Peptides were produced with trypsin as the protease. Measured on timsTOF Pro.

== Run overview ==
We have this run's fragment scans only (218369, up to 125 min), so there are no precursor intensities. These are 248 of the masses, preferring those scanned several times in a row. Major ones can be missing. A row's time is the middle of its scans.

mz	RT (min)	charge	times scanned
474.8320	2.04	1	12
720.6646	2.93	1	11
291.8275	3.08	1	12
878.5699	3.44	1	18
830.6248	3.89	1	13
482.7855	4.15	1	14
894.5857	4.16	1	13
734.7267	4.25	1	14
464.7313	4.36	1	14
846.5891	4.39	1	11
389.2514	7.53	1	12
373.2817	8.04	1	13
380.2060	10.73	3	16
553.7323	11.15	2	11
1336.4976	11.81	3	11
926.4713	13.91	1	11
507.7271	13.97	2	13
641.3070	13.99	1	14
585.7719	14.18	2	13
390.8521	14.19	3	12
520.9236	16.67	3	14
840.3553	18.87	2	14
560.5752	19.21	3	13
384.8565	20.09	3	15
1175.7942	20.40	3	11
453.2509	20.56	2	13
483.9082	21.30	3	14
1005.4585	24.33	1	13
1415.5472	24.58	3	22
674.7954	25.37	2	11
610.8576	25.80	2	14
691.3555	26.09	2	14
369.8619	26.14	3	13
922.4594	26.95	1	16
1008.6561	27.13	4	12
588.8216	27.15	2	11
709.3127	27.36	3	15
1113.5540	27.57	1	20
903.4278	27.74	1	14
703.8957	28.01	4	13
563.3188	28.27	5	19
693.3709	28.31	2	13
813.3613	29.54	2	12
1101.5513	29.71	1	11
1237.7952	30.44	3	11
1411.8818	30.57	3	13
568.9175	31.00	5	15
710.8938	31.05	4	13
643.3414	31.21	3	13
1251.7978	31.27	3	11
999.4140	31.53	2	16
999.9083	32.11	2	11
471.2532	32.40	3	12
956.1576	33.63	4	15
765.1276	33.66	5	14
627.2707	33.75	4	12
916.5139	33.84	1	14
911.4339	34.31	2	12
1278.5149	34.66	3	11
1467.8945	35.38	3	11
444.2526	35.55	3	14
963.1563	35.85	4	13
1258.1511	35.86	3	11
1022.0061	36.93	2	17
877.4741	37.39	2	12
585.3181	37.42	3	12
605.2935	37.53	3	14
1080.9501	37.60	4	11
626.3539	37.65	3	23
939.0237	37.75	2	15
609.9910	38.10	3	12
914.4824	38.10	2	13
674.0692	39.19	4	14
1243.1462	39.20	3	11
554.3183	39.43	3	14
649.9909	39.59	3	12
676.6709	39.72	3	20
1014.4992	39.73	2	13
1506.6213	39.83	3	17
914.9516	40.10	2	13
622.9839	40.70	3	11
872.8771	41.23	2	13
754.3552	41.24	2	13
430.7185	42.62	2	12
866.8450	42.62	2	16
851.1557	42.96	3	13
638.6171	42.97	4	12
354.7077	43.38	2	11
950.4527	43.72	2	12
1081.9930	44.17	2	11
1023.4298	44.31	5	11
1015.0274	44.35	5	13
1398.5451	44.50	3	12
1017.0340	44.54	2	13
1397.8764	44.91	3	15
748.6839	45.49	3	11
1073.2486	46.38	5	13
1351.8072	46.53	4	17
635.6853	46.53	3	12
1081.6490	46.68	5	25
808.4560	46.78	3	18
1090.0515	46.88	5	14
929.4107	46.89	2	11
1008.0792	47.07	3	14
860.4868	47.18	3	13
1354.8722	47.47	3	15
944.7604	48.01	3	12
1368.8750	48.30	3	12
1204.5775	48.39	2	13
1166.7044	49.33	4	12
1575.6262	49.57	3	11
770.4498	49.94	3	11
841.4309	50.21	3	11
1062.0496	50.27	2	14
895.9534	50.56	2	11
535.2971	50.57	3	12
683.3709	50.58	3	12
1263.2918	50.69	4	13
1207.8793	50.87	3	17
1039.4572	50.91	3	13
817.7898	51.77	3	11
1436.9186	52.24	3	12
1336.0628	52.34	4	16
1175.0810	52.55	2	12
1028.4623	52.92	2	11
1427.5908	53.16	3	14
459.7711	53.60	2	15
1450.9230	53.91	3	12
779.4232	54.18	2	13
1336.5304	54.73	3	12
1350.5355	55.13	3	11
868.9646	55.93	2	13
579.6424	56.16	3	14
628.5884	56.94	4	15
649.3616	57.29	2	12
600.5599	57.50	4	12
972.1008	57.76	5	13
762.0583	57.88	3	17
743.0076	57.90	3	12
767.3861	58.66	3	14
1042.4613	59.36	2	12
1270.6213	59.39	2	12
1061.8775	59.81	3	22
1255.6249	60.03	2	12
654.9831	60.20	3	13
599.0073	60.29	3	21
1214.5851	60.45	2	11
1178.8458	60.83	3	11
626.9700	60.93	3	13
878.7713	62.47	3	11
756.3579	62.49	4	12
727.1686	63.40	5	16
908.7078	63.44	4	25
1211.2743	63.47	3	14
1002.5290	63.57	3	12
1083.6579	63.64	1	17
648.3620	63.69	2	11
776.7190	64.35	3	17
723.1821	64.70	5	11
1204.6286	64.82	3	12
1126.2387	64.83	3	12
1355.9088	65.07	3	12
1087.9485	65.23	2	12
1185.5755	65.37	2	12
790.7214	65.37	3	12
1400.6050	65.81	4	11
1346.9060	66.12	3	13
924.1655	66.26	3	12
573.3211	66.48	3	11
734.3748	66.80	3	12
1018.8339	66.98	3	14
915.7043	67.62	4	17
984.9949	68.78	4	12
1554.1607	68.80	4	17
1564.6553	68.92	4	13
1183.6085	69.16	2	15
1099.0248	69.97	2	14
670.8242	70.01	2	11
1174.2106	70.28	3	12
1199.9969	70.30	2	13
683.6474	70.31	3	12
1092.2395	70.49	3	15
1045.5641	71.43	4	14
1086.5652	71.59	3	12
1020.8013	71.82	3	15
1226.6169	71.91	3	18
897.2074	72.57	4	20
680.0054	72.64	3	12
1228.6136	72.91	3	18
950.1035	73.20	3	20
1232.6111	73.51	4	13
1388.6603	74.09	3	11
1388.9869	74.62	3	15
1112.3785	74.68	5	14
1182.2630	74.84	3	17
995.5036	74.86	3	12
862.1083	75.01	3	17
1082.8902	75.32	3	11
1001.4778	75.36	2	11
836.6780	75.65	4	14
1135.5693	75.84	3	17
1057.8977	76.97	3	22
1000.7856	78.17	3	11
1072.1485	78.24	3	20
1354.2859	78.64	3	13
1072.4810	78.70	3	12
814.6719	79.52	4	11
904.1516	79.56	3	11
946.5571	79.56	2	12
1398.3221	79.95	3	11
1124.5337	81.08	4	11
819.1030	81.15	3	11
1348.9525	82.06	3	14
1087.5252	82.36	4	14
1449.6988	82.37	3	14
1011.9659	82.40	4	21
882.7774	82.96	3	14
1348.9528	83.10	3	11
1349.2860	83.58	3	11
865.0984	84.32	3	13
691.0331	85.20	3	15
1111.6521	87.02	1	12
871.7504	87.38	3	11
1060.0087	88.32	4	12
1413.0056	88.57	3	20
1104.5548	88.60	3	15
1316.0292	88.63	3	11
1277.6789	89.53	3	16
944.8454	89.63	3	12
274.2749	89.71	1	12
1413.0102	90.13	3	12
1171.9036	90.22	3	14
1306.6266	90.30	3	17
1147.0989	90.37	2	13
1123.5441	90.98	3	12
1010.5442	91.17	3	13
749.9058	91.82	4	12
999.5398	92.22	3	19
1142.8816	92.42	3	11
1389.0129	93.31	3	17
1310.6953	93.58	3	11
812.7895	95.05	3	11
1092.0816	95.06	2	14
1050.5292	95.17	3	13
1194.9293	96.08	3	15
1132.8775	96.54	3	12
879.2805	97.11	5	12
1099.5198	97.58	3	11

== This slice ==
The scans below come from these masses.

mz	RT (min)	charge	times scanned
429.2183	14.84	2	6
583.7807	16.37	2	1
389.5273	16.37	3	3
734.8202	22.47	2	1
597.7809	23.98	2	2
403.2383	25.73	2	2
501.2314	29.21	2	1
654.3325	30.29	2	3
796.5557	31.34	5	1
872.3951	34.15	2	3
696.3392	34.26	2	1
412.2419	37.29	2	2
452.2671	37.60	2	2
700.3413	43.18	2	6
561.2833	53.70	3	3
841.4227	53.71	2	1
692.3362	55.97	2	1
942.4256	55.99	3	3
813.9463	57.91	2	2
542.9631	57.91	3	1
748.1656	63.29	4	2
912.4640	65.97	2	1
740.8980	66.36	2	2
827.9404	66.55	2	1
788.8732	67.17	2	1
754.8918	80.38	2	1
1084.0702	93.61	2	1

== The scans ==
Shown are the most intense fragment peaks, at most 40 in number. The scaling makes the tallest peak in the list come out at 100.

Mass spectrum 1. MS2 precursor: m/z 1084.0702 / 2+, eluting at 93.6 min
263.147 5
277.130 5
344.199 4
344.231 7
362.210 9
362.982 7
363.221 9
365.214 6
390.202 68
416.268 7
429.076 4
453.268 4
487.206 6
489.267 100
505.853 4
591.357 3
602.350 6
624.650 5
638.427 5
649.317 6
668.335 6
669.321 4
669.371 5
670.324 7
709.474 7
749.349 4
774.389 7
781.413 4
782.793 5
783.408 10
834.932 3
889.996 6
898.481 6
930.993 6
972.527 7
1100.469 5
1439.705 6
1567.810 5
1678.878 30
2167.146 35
Annotated peaks:
- y7, 898.481
- y13++, 783.408
- y14, 1678.878
- b3, 390.202
- b4, 489.267
- b5, 602.350
- y13-H2O++, 774.389
- a3, 362.210
- precursor, 2167.146
- int. IPEL, 453.268
Sequence: [Formyl]-TFLVIPELAQELHVWTDK
Estimated confidence: about even, 40%
Other candidates: something else (about even, 60%)

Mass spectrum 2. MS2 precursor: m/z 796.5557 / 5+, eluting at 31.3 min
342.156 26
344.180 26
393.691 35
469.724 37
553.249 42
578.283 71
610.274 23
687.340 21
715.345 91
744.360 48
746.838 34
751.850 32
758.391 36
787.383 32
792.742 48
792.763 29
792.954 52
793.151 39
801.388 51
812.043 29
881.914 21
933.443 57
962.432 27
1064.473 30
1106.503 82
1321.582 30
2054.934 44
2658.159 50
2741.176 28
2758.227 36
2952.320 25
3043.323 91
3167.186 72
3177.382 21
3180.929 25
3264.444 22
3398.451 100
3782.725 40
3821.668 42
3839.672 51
Annotated peaks:
- y31, 3264.444
- b3, 342.156
- b5, 578.283
- b6, 715.345
- b7++, 393.691
- b8, 933.443
- b10++, 553.249
- b11++, 610.274
- b29+++, 1064.473
- y25-NH3++, 1321.582
- precursor-H2O^5, 792.954
- precursor-NH3^5, 793.151
Sequence: HGFHVHAFGDNTN[Deamidated]GC[Carbamidomethyl]ISAGPHFNPHDKTHGGPTDSVR
Estimated confidence: about even, 45%
Other candidates: HGFHVHAFGDNTNGC[Carbamidomethyl]ISAGPHFN[Deamidated]PHDKTHGGPTDSVR (less likely, 5%); something else (about even, 50%)

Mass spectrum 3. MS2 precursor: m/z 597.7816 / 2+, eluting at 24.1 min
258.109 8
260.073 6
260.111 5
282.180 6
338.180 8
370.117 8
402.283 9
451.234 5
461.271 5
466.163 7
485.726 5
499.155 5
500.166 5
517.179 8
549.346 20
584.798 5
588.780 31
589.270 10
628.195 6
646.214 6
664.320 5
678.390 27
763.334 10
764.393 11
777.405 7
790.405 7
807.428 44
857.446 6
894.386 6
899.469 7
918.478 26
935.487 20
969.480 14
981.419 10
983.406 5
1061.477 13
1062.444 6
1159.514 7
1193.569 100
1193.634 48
Annotated peaks:
- y3, 402.283
- y4, 549.346
- y5, 678.390
- y6, 807.428
- y7, 935.487
- b2, 260.073
- b4, 517.179
- b5, 646.214
- y6-NH3, 790.405
- y7-NH3, 918.478
- b3-H2O, 370.117
- b4-H2O, 499.155
- b5-H2O, 628.195
- precursor-H2O++, 588.780
- precursor-NH3++, 589.270
- int. QE, 258.109
Sequence: [Formyl]-AC[Carbamidomethyl]QEEFVKR
Estimated confidence: more likely than not, 80%
Other candidates: something else (less likely, 20%)

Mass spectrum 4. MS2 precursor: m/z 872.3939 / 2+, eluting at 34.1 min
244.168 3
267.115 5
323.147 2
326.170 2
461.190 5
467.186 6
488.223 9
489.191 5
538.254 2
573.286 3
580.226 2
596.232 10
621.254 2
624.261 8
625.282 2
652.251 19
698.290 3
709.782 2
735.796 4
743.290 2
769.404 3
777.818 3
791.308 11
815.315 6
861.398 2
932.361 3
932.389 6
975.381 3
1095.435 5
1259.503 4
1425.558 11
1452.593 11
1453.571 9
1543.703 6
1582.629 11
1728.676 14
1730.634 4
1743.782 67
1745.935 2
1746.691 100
Annotated peaks:
- y2, 244.168
- y5, 573.286
- y7, 769.404
- y13, 1543.703
- b4, 467.186
- b5, 596.232
- b6, 743.290
- b8, 975.381
- precursor, 1743.782
Sequence: AEEHEFMTPVEEAPK
Estimated confidence: highly likely, 90%
Other candidates: n/a

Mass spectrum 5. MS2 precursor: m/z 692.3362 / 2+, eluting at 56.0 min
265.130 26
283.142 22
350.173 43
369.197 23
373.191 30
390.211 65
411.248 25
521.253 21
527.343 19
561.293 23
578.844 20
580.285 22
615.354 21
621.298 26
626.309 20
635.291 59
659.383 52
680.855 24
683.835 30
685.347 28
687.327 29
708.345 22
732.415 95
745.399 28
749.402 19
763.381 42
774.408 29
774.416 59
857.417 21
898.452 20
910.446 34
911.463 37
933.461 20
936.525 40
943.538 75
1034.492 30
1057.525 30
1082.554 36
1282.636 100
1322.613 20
Annotated peaks:
- y3, 350.173
- y6, 635.291
- y7, 763.381
- y8, 910.446
- y9, 1057.525
- y11, 1282.636
- b5, 621.298
- b6, 749.402
- y7-H2O++, 373.191
- precursor-NH3++, 683.835
Sequence: TPQFFKPGMPFS
Estimated confidence: almost certain, 99%
Other candidates: n/a

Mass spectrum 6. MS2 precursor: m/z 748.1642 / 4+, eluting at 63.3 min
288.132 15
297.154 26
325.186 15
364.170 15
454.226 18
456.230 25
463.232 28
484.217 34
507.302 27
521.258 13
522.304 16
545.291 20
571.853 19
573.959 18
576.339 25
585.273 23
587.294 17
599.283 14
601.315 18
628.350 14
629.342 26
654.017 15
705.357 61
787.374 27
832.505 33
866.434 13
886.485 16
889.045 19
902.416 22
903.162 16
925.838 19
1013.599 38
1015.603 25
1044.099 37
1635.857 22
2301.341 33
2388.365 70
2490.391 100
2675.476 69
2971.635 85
Annotated peaks: none
Sequence: unidentified

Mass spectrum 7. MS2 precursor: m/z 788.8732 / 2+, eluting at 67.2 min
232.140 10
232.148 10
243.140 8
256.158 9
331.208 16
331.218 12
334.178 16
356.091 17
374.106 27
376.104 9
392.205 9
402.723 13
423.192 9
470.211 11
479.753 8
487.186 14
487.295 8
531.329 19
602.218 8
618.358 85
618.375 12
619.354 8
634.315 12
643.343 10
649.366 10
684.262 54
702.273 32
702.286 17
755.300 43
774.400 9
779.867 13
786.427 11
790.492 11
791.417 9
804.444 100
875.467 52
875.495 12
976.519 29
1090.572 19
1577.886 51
Annotated peaks:
- y2, 232.140
- y3, 331.208
- y5, 531.329
- y6, 618.358
- y7, 804.444
- y7++, 402.723
- y8, 875.467
- y9, 976.519
- y10, 1090.572
- b3, 374.106
- b4, 487.186
- b6, 702.273
- y7-H2O, 786.427
- y9-H2O++, 479.753
- b3-H2O, 356.091
- b6-H2O, 684.262
- b7-H2O, 755.300
- precursor-H2O++, 779.867
Sequence: C[Pyro-carbamidomethyl]TELNTAWSSLVGR
Estimated confidence: more likely than not, 70%
Other candidates: something else (less likely, 30%)

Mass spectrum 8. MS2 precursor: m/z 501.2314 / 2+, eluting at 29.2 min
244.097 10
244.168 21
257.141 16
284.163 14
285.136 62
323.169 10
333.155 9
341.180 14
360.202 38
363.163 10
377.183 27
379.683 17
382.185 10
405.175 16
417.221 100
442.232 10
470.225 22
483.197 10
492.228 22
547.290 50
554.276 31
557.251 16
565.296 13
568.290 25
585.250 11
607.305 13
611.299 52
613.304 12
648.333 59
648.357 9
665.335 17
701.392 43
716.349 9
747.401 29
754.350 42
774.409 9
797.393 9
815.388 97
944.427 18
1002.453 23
Annotated peaks: none
Sequence: unassigned

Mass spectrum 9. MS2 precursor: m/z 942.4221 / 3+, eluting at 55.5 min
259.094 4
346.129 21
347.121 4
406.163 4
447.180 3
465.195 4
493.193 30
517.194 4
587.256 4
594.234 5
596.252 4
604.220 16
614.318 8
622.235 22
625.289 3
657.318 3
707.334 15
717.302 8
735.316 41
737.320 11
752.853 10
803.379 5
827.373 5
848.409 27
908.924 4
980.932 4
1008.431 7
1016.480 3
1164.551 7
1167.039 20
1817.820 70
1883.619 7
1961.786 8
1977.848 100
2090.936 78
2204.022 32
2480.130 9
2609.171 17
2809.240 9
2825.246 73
Annotated peaks: none
Sequence: no peptide assigned

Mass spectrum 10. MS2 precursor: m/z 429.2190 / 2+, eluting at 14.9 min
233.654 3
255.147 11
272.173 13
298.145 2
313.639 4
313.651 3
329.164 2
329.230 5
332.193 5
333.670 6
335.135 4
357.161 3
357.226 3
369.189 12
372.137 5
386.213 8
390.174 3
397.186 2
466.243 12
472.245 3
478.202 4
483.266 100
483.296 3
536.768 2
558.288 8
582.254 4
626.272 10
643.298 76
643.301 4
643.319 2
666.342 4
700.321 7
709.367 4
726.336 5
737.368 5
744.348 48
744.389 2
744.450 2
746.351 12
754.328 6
Annotated peaks:
- y2, 272.173
- y3, 386.213
- y4, 483.266
- y5, 643.298
- y6, 744.348
- y2-NH3, 255.147
- y3-NH3, 369.189
- y4-NH3, 466.243
- y5-NH3, 626.272
- y5-NH3++, 313.639
- y6-H2O, 726.336
- b3-H2O, 357.161
Sequence: ITC[Carbamidomethyl]PNPR
Estimated confidence: highly likely, 95%
Other candidates: n/a

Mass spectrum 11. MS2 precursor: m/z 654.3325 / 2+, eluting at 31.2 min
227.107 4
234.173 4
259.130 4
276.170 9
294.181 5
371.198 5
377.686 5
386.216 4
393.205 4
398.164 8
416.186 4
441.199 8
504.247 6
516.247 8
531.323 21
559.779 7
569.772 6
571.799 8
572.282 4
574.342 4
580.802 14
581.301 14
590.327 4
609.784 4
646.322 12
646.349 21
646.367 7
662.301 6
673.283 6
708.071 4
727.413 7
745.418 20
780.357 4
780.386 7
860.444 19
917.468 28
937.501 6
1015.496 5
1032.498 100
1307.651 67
Annotated peaks:
- y5, 531.323
- y6, 646.349
- y7, 745.418
- y8, 860.444
- y9, 917.468
- y10, 1032.498
- y11++, 580.802
- b2, 276.170
- y7-H2O, 727.413
- y11-NH3++, 572.282
- precursor, 1307.651
- y11++ isotope, 581.301
Sequence: FKDGDVDGVLSR
Estimated confidence: almost certain, 99%
Other candidates: n/a

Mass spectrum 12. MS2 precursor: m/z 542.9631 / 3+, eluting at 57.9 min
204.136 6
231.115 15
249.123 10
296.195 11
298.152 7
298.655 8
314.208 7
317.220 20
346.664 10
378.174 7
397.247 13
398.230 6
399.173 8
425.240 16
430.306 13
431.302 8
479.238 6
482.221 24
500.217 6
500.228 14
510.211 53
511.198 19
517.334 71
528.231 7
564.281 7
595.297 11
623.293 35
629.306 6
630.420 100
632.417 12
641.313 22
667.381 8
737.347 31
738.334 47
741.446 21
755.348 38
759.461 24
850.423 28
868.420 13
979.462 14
Annotated peaks:
- y2, 204.136
- y3, 317.220
- y4, 430.306
- y5, 517.334
- y6, 630.420
- y7, 759.461
- b5, 641.313
- b6, 755.348
- b6++, 378.174
- b7, 868.420
- y7-H2O, 741.446
- y12-NH3++, 667.381
- b4-H2O, 510.211
- b4-NH3, 511.198
- b5-H2O, 623.293
- b6-H2O, 737.347
- b6-NH3, 738.334
- b7-H2O, 850.423
- b8-H2O, 979.462
- a2, 249.123
- int. LSL-H2O, 296.195
- int. LSL, 314.208
- int. NHIN, 479.238
Sequence: EFNHINLELSLLGK
Estimated confidence: almost certain, 99%
Other candidates: n/a

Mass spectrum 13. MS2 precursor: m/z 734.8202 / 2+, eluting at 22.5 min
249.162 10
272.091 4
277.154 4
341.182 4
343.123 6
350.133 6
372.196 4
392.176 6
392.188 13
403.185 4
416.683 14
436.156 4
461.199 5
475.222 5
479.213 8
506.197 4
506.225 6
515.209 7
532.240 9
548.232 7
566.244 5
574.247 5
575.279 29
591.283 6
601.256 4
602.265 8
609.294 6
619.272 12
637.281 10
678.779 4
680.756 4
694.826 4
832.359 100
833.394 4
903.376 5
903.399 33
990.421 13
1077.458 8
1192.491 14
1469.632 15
Annotated peaks:
- y5, 575.279
- y7, 832.359
- y7++, 416.683
- y8, 903.399
- y9, 990.421
- y10, 1077.458
- y11, 1192.491
- b2, 277.154
- b3, 392.176
- b4, 479.213
- b5, 566.244
- b6, 637.281
- b4-H2O, 461.199
- b5-H2O, 548.232
- b6-H2O, 619.272
- a2, 249.162
Sequence: LYN[Deamidated]SSAPC[Carbamidomethyl]PTSDR
Estimated confidence: almost certain, 99%
Other candidates: n/a

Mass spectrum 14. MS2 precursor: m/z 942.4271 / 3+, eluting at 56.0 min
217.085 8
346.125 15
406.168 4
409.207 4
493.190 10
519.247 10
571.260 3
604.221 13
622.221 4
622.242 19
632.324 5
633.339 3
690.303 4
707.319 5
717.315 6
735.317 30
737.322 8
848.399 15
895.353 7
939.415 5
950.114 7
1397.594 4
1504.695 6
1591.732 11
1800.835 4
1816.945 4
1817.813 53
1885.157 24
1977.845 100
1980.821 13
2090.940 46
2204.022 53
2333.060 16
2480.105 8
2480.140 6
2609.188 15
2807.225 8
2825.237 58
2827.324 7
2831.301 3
Annotated peaks: none
Sequence: unidentified

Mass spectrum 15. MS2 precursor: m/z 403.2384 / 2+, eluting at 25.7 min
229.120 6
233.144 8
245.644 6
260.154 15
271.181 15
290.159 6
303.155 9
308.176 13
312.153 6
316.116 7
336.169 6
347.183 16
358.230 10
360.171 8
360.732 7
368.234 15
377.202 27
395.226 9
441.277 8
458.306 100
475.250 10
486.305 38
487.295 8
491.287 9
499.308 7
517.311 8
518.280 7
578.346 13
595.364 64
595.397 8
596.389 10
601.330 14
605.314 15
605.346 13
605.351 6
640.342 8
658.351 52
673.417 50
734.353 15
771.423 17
Annotated peaks:
- y4, 458.306
- y5, 595.364
- b5, 518.280
- y2-NH3, 271.181
- y4-NH3, 441.277
- y5-NH3, 578.346
Sequence: D[Dehydrated]LHGILR
Estimated confidence: highly likely, 90%
Other candidates: n/a

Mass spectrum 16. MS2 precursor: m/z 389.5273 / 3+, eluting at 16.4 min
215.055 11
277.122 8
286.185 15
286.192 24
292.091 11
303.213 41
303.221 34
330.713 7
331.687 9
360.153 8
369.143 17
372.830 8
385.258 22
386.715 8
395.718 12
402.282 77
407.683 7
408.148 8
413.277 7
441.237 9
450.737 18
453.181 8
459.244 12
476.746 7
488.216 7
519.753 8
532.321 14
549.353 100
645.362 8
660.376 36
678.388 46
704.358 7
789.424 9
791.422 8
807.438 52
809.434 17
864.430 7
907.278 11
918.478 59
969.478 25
Annotated peaks:
- y2, 303.213
- y3, 402.282
- y4, 549.353
- y5, 678.388
- y6, 807.438
- y2-NH3, 286.185
- y3-NH3, 385.258
- y4-NH3, 532.321
- y5-H2O, 660.376
- y6-H2O, 789.424
- y7-NH3, 918.478
- y7-H2O++, 459.244
- b8-NH3++, 488.216
Sequence: AC[Carbamidomethyl]QEEFVKR
Estimated confidence: almost certain, 99%
Other candidates: n/a

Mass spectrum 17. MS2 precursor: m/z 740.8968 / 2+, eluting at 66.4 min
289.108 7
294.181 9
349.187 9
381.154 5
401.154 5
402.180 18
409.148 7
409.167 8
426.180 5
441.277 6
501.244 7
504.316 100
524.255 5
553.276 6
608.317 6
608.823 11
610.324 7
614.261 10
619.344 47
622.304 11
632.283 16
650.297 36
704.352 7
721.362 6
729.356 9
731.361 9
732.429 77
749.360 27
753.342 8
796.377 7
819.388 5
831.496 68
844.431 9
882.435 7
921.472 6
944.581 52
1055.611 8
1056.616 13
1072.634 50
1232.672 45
Annotated peaks:
- y2, 294.181
- y4, 504.316
- y5, 619.344
- y6, 732.429
- y7, 831.496
- y8, 944.581
- y9, 1072.634
- y10, 1232.672
- b3, 409.148
- b5, 650.297
- b6, 749.360
- y9-NH3, 1055.611
- y10-NH3++, 608.317
- b5-H2O, 632.283
- b6-H2O, 731.361
- b7-H2O, 844.431
- a3, 381.154
- a5, 622.304
- int. C[Carbamidomethyl]QL, 402.180
Sequence: TFC[Carbamidomethyl]QLVLDPIFK
Estimated confidence: almost certain, 99%
Other candidates: n/a

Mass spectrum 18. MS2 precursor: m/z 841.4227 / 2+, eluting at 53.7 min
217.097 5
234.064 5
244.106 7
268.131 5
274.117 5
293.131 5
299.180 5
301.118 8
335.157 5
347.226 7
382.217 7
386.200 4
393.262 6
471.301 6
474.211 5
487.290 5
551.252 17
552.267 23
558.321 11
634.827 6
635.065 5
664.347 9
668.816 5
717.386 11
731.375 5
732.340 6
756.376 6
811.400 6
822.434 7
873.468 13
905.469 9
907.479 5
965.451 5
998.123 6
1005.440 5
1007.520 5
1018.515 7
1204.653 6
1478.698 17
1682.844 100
Annotated peaks:
- y3, 347.226
- y6, 717.386
- y8, 1018.515
- y10++, 634.827
- b3, 301.118
- b5, 551.252
- b6, 664.347
- b8, 965.451
Sequence: GNELHLWDC[Carbamidomethyl]PLSLK
Estimated confidence: highly likely, 90%
Other candidates: n/a

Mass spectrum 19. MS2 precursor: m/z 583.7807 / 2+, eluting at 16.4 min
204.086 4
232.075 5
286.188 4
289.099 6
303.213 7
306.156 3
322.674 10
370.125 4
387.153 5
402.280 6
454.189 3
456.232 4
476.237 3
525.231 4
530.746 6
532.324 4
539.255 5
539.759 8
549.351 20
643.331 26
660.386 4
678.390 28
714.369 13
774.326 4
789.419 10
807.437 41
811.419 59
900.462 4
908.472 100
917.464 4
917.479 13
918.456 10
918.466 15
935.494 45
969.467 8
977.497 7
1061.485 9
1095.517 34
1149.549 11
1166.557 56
The same neutral mass as scan 16, at another charge and at about the same time. Recurring here: scan 16's y2, y3, y4, y5 and y6.
Annotated peaks:
- y2, 303.213
- y3, 402.280
- y4, 549.351
- y5, 678.390
- y6, 807.437
- y7, 935.494
- y8, 1095.517
- b2, 232.075
- y2-NH3, 286.188
- y4-NH3, 532.324
- y5-H2O, 660.386
- y6-H2O, 789.419
- y7-H2O, 917.479
- y7-NH3, 918.466
- y8-H2O++, 539.255
- y8-NH3++, 539.759
- precursor, 1166.557
- int. QEE, 387.153
Sequence: AC[Carbamidomethyl]QEEFVKR
Estimated confidence: almost certain, 99%
Other candidates: n/a

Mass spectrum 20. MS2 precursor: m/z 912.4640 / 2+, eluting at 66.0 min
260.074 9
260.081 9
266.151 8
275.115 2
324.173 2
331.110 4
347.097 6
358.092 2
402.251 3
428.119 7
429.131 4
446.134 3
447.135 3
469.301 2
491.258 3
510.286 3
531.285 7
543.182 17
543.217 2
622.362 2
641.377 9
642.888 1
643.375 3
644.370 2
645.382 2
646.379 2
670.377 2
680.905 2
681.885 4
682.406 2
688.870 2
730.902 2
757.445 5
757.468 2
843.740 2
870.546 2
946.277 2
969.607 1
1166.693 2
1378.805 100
Annotated peaks:
- y3, 402.251
- y4, 531.285
- y5, 644.370
- y6, 757.468
- y7, 870.546
- y8, 969.607
- y12++, 641.377
- y13, 1378.805
- b2, 260.074
- b3, 331.110
- b4, 446.134
- b5, 543.182
- y11-H2O, 1166.693
- y13-H2O++, 680.905
- b4-H2O, 428.119
- int. PPA, 266.151
- int. ILLE, 469.301
Sequence: [Formyl]-AC[Carbamidomethyl]ADPPAGSVILLENLR
Estimated confidence: highly likely, 90%
Other candidates: n/a

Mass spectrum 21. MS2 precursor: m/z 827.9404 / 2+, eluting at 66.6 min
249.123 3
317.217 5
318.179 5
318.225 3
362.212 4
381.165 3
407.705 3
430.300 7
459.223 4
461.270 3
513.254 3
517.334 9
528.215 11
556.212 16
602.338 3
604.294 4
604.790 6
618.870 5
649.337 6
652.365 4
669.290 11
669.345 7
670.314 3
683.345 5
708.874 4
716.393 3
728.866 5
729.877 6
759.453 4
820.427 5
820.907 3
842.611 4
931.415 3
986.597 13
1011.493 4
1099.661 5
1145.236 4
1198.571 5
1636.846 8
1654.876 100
Compared with scan 12, this peptide measures about 28.00 Da heavier. The peaks in common include that scan's y3, y4, y5 and y7.
Annotated peaks:
- y3, 317.217
- y4, 430.300
- y5, 517.334
- y7, 759.453
- y9, 986.597
- y10, 1099.661
- y11++, 618.870
- b4, 556.212
- b5, 669.290
- b10-H2O++, 604.294
- b10-NH3++, 604.790
- a4, 528.215
- precursor, 1654.876
Sequence: [Formyl]-EFNHINLELSLLGK
Estimated confidence: highly likely, 85%
Other candidates: something else (less likely, 15%)

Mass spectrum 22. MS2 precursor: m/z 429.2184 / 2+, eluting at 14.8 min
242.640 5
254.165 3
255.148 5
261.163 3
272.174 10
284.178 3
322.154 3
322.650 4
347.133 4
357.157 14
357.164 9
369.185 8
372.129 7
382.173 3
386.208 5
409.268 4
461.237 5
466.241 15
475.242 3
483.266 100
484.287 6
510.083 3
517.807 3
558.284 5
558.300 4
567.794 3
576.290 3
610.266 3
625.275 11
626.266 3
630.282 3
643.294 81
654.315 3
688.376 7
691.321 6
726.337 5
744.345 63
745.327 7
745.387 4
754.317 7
The same precursor as scan 10 and at about the same time. Recurring here: scan 10's y2, y3, y4, y5 and y6.
Annotated peaks:
- y2, 272.174
- y3, 386.208
- y4, 483.266
- y5, 643.294
- y5++, 322.154
- y6, 744.345
- y2-NH3, 255.148
- y3-NH3, 369.185
- y4-NH3, 466.241
- y5-NH3, 626.266
- y6-H2O, 726.337
- b3-H2O, 357.157
Sequence: ITC[Carbamidomethyl]PNPR
Estimated confidence: highly likely, 95%
Other candidates: n/a

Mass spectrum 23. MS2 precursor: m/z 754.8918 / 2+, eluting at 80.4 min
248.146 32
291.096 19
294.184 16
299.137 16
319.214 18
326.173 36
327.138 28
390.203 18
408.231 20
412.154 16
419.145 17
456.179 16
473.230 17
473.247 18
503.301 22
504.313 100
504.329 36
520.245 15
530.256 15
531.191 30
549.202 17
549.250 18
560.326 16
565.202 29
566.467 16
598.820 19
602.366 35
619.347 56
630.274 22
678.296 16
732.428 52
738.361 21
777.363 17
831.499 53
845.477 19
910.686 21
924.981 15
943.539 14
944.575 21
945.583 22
Compared with scan 17, this peptide measures about 27.99 Da heavier. Shared peaks include scan 17's y2, y4, y5, y6, y7 and y8. Moved by the same mass: scan 17's b5 to 678.296, b6 to 777.363.
Annotated peaks:
- y2, 294.184
- y4, 504.313
- y5, 619.347
- y6, 732.428
- y7, 831.499
- y8, 944.575
- b4, 565.202
- b5, 678.296
- b6, 777.363
- b3-H2O, 419.145
- int. LDP, 326.173
- int. FC[Carbamidomethyl]QL, 549.250
- y8 isotope, 945.583
Sequence: [Formyl]-TFC[Carbamidomethyl]QLVLDPIFK
Estimated confidence: highly likely, 85%
Other candidates: something else (less likely, 15%)

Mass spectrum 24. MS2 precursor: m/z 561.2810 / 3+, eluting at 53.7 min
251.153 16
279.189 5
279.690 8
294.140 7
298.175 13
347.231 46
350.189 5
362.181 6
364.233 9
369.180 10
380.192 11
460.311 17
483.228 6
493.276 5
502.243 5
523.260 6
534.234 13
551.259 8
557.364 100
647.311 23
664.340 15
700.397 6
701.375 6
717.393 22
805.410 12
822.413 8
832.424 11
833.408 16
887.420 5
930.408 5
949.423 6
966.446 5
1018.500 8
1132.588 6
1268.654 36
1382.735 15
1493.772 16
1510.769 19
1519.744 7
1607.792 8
Same neutral mass as scan 18, in a different charge state and at about the same time. Shared peaks include that scan's b5, b6, y3, y6 and y8.
Annotated peaks:
- y3, 347.231
- y4, 460.311
- y5, 557.364
- y5++, 279.189
- y6, 717.393
- y7, 832.424
- y8, 1018.500
- y10, 1268.654
- y12, 1510.769
- b5, 551.259
- b6, 664.340
- b8++, 483.228
- y12-NH3, 1493.772
- y13-NH3, 1607.792
- b5-NH3, 534.234
- b6-NH3, 647.311
- b7-NH3, 833.408
- a5, 523.260
- int. PLS, 298.175
- int. ELH-H2O, 362.181
- int. LHL, 364.233
- int. ELH, 380.192
- int. ELHL, 493.276
Sequence: GNELHLWDC[Carbamidomethyl]PLSLK
Estimated confidence: almost certain, 99%
Other candidates: n/a

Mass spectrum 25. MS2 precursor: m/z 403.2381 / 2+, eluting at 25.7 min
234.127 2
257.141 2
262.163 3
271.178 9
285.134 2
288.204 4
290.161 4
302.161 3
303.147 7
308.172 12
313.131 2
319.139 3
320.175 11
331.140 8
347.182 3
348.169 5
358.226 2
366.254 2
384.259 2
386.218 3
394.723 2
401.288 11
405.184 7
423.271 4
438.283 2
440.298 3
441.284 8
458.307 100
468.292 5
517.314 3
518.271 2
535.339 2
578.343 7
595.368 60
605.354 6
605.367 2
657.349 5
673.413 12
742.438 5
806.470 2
The same precursor as scan 15 and at about the same time. The peaks in common include scan 15's b5, y4 and y5.
Annotated peaks:
- y2, 288.204
- y3, 401.288
- y4, 458.307
- y5, 595.368
- b3, 348.169
- b4, 405.184
- b5, 518.271
- y2-NH3, 271.178
- y3-NH3, 384.259
- y4-H2O, 440.298
- y4-NH3, 441.284
- y5-NH3, 578.343
- a3, 320.175
- precursor-NH3++, 394.723
- int. LHG, 308.172
Sequence: D[Dehydrated]LHGILR
Estimated confidence: highly likely, 85%
Other candidates: something else (less likely, 15%)

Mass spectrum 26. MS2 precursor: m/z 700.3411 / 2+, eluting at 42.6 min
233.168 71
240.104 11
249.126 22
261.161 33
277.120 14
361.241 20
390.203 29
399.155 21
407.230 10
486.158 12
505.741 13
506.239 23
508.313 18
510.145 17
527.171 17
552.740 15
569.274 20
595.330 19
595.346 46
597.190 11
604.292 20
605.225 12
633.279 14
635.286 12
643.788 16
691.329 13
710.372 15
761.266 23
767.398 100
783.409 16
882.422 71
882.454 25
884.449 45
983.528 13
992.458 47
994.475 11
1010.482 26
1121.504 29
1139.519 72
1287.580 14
Annotated peaks:
- y3, 361.241
- y4, 508.313
- y5, 595.346
- y6, 710.372
- y7, 767.398
- y8, 882.422
- y9, 1010.482
- y9++, 505.741
- y10, 1139.519
- y11++, 643.788
- b2, 261.161
- b3, 390.203
- b5, 633.279
- y9-H2O, 992.458
- y10-H2O, 1121.504
- y11-NH3++, 635.286
- a2, 233.168
- precursor-H2O++, 691.329
- int. FE, 277.120
Sequence: IFEQDGDSFTIK
Estimated confidence: almost certain, 99%
Other candidates: n/a

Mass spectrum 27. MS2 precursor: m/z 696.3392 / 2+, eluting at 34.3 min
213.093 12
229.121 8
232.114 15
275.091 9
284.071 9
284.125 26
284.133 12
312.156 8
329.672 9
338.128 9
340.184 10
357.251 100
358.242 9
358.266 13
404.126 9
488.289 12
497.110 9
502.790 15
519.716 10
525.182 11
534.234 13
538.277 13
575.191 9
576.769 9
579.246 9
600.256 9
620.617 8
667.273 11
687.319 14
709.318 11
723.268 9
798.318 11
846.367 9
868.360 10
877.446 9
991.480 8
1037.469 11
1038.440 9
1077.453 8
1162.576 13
Annotated peaks:
- y3, 357.251
- y4, 488.289
- precursor-H2O++, 687.319
Sequence: AGLNC[Carbamidomethyl]STEAMPIK
Estimated confidence: about even, 60%
Other candidates: something else (about even, 40%)

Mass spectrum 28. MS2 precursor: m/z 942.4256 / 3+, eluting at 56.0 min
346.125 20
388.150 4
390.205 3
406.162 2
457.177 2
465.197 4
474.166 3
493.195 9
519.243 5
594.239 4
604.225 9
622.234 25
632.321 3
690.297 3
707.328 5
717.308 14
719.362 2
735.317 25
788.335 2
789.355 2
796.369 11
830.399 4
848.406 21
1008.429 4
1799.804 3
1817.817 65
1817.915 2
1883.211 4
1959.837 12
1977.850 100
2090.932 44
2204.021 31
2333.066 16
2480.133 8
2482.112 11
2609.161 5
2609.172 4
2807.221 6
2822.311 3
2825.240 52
Annotated peaks: none
Sequence: no reliable match

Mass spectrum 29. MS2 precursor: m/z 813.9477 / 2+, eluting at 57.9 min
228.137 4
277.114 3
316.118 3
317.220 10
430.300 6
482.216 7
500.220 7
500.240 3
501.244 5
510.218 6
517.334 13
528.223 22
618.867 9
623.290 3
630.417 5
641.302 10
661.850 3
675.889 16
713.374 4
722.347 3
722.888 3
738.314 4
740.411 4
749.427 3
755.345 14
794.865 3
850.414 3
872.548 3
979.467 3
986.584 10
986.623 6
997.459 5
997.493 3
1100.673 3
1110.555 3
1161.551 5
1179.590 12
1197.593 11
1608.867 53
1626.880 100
Same neutral mass as scan 12, in a different charge state and at about the same time. The peaks in common include scan 12's b5, b6, y3, y4, y5 and y6.
Annotated peaks:
- y3, 317.220
- y4, 430.300
- y5, 517.334
- y6, 630.417
- y8, 872.548
- y9, 986.584
- y11++, 618.867
- y12++, 675.889
- y13++, 749.427
- b2, 277.114
- b4, 528.223
- b5, 641.302
- b6, 755.345
- b8, 997.459
- b9, 1110.555
- b10, 1197.593
- y13-H2O++, 740.411
- b4-H2O, 510.218
- b5-H2O, 623.290
- b6-NH3, 738.314
- b7-H2O, 850.414
- b8-H2O, 979.467
- b10-H2O, 1179.590
- a4, 500.220
- precursor, 1626.880
Sequence: EFNHINLELSLLGK
Estimated confidence: almost certain, 99%
Other candidates: n/a

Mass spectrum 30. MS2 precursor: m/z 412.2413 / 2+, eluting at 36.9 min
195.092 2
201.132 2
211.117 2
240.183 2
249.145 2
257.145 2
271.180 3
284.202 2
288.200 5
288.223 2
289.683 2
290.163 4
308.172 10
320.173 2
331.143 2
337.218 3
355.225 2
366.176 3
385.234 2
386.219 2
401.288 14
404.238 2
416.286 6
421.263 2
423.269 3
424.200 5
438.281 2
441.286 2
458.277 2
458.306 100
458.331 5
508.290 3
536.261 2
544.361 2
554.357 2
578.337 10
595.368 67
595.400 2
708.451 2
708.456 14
Against scan 25, the neutral mass is about 18.01 Da heavier. Shared peaks include that scan's y2, y3, y4 and y5. Moved by the same mass: that scan's b3 to 366.176.
Annotated peaks:
- y2, 288.200
- y3, 401.288
- y4, 458.306
- y5, 595.368
- y6, 708.451
- b3, 366.176
- y2-NH3, 271.180
- y4-NH3, 441.286
- y5-NH3, 578.337
- int. LHG, 308.172
Sequence: DLHGILR
Estimated confidence: almost certain, 98%
Other candidates: n/a

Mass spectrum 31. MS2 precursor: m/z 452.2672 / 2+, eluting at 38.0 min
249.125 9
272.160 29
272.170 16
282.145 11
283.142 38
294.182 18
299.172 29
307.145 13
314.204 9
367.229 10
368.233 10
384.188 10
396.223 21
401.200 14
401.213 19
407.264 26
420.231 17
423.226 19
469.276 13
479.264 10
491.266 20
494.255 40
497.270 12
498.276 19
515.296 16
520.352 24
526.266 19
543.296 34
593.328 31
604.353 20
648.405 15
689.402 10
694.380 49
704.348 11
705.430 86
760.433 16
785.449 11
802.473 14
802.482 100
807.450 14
Annotated peaks:
- y3, 407.264
- y4, 520.352
- y5, 648.405
- y6, 705.430
- y7, 802.482
- b4, 384.188
- b5, 497.270
- y7-NH3, 785.449
- b5-H2O, 479.264
- a5, 469.276
- int. PGQ, 283.142
- int. GQL, 299.172
- int. PGQL, 396.223
- int. PGQLF, 543.296
Sequence: TPGQLFLK
Estimated confidence: almost certain, 99%
Other candidates: n/a

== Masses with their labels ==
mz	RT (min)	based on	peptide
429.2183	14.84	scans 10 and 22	ITC[Carbamidomethyl]PNPR
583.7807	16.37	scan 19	AC[Carbamidomethyl]QEEFVKR
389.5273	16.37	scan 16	AC[Carbamidomethyl]QEEFVKR
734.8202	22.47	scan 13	LYN[Deamidated]SSAPC[Carbamidomethyl]PTSDR
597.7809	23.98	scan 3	[Formyl]-AC[Carbamidomethyl]QEEFVKR (uncertain)
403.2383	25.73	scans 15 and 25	D[Dehydrated]LHGILR
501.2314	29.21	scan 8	unknown
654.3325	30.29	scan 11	FKDGDVDGVLSR
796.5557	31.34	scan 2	HGFHVHAFGDNTN[Deamidated]GC[Carbamidomethyl]ISAGPHFNPHDKTHGGPTDSVR (only a guess)
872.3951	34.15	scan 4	AEEHEFMTPVEEAPK
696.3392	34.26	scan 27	AGLNC[Carbamidomethyl]STEAMPIK (uncertain)
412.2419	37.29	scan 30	DLHGILR
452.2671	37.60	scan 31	TPGQLFLK
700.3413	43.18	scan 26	IFEQDGDSFTIK
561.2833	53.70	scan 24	GNELHLWDC[Carbamidomethyl]PLSLK
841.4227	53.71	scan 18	GNELHLWDC[Carbamidomethyl]PLSLK
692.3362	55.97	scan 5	TPQFFKPGMPFS
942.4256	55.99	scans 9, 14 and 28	unknown
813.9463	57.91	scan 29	EFNHINLELSLLGK
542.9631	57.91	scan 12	EFNHINLELSLLGK
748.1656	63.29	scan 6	unknown
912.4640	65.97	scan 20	[Formyl]-AC[Carbamidomethyl]ADPPAGSVILLENLR
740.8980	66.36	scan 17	TFC[Carbamidomethyl]QLVLDPIFK
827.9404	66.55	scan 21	[Formyl]-EFNHINLELSLLGK
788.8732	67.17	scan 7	C[Pyro-carbamidomethyl]TELNTAWSSLVGR (uncertain)
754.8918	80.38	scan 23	[Formyl]-TFC[Carbamidomethyl]QLVLDPIFK
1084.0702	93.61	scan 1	[Formyl]-TFLVIPELAQELHVWTDK (only a guess)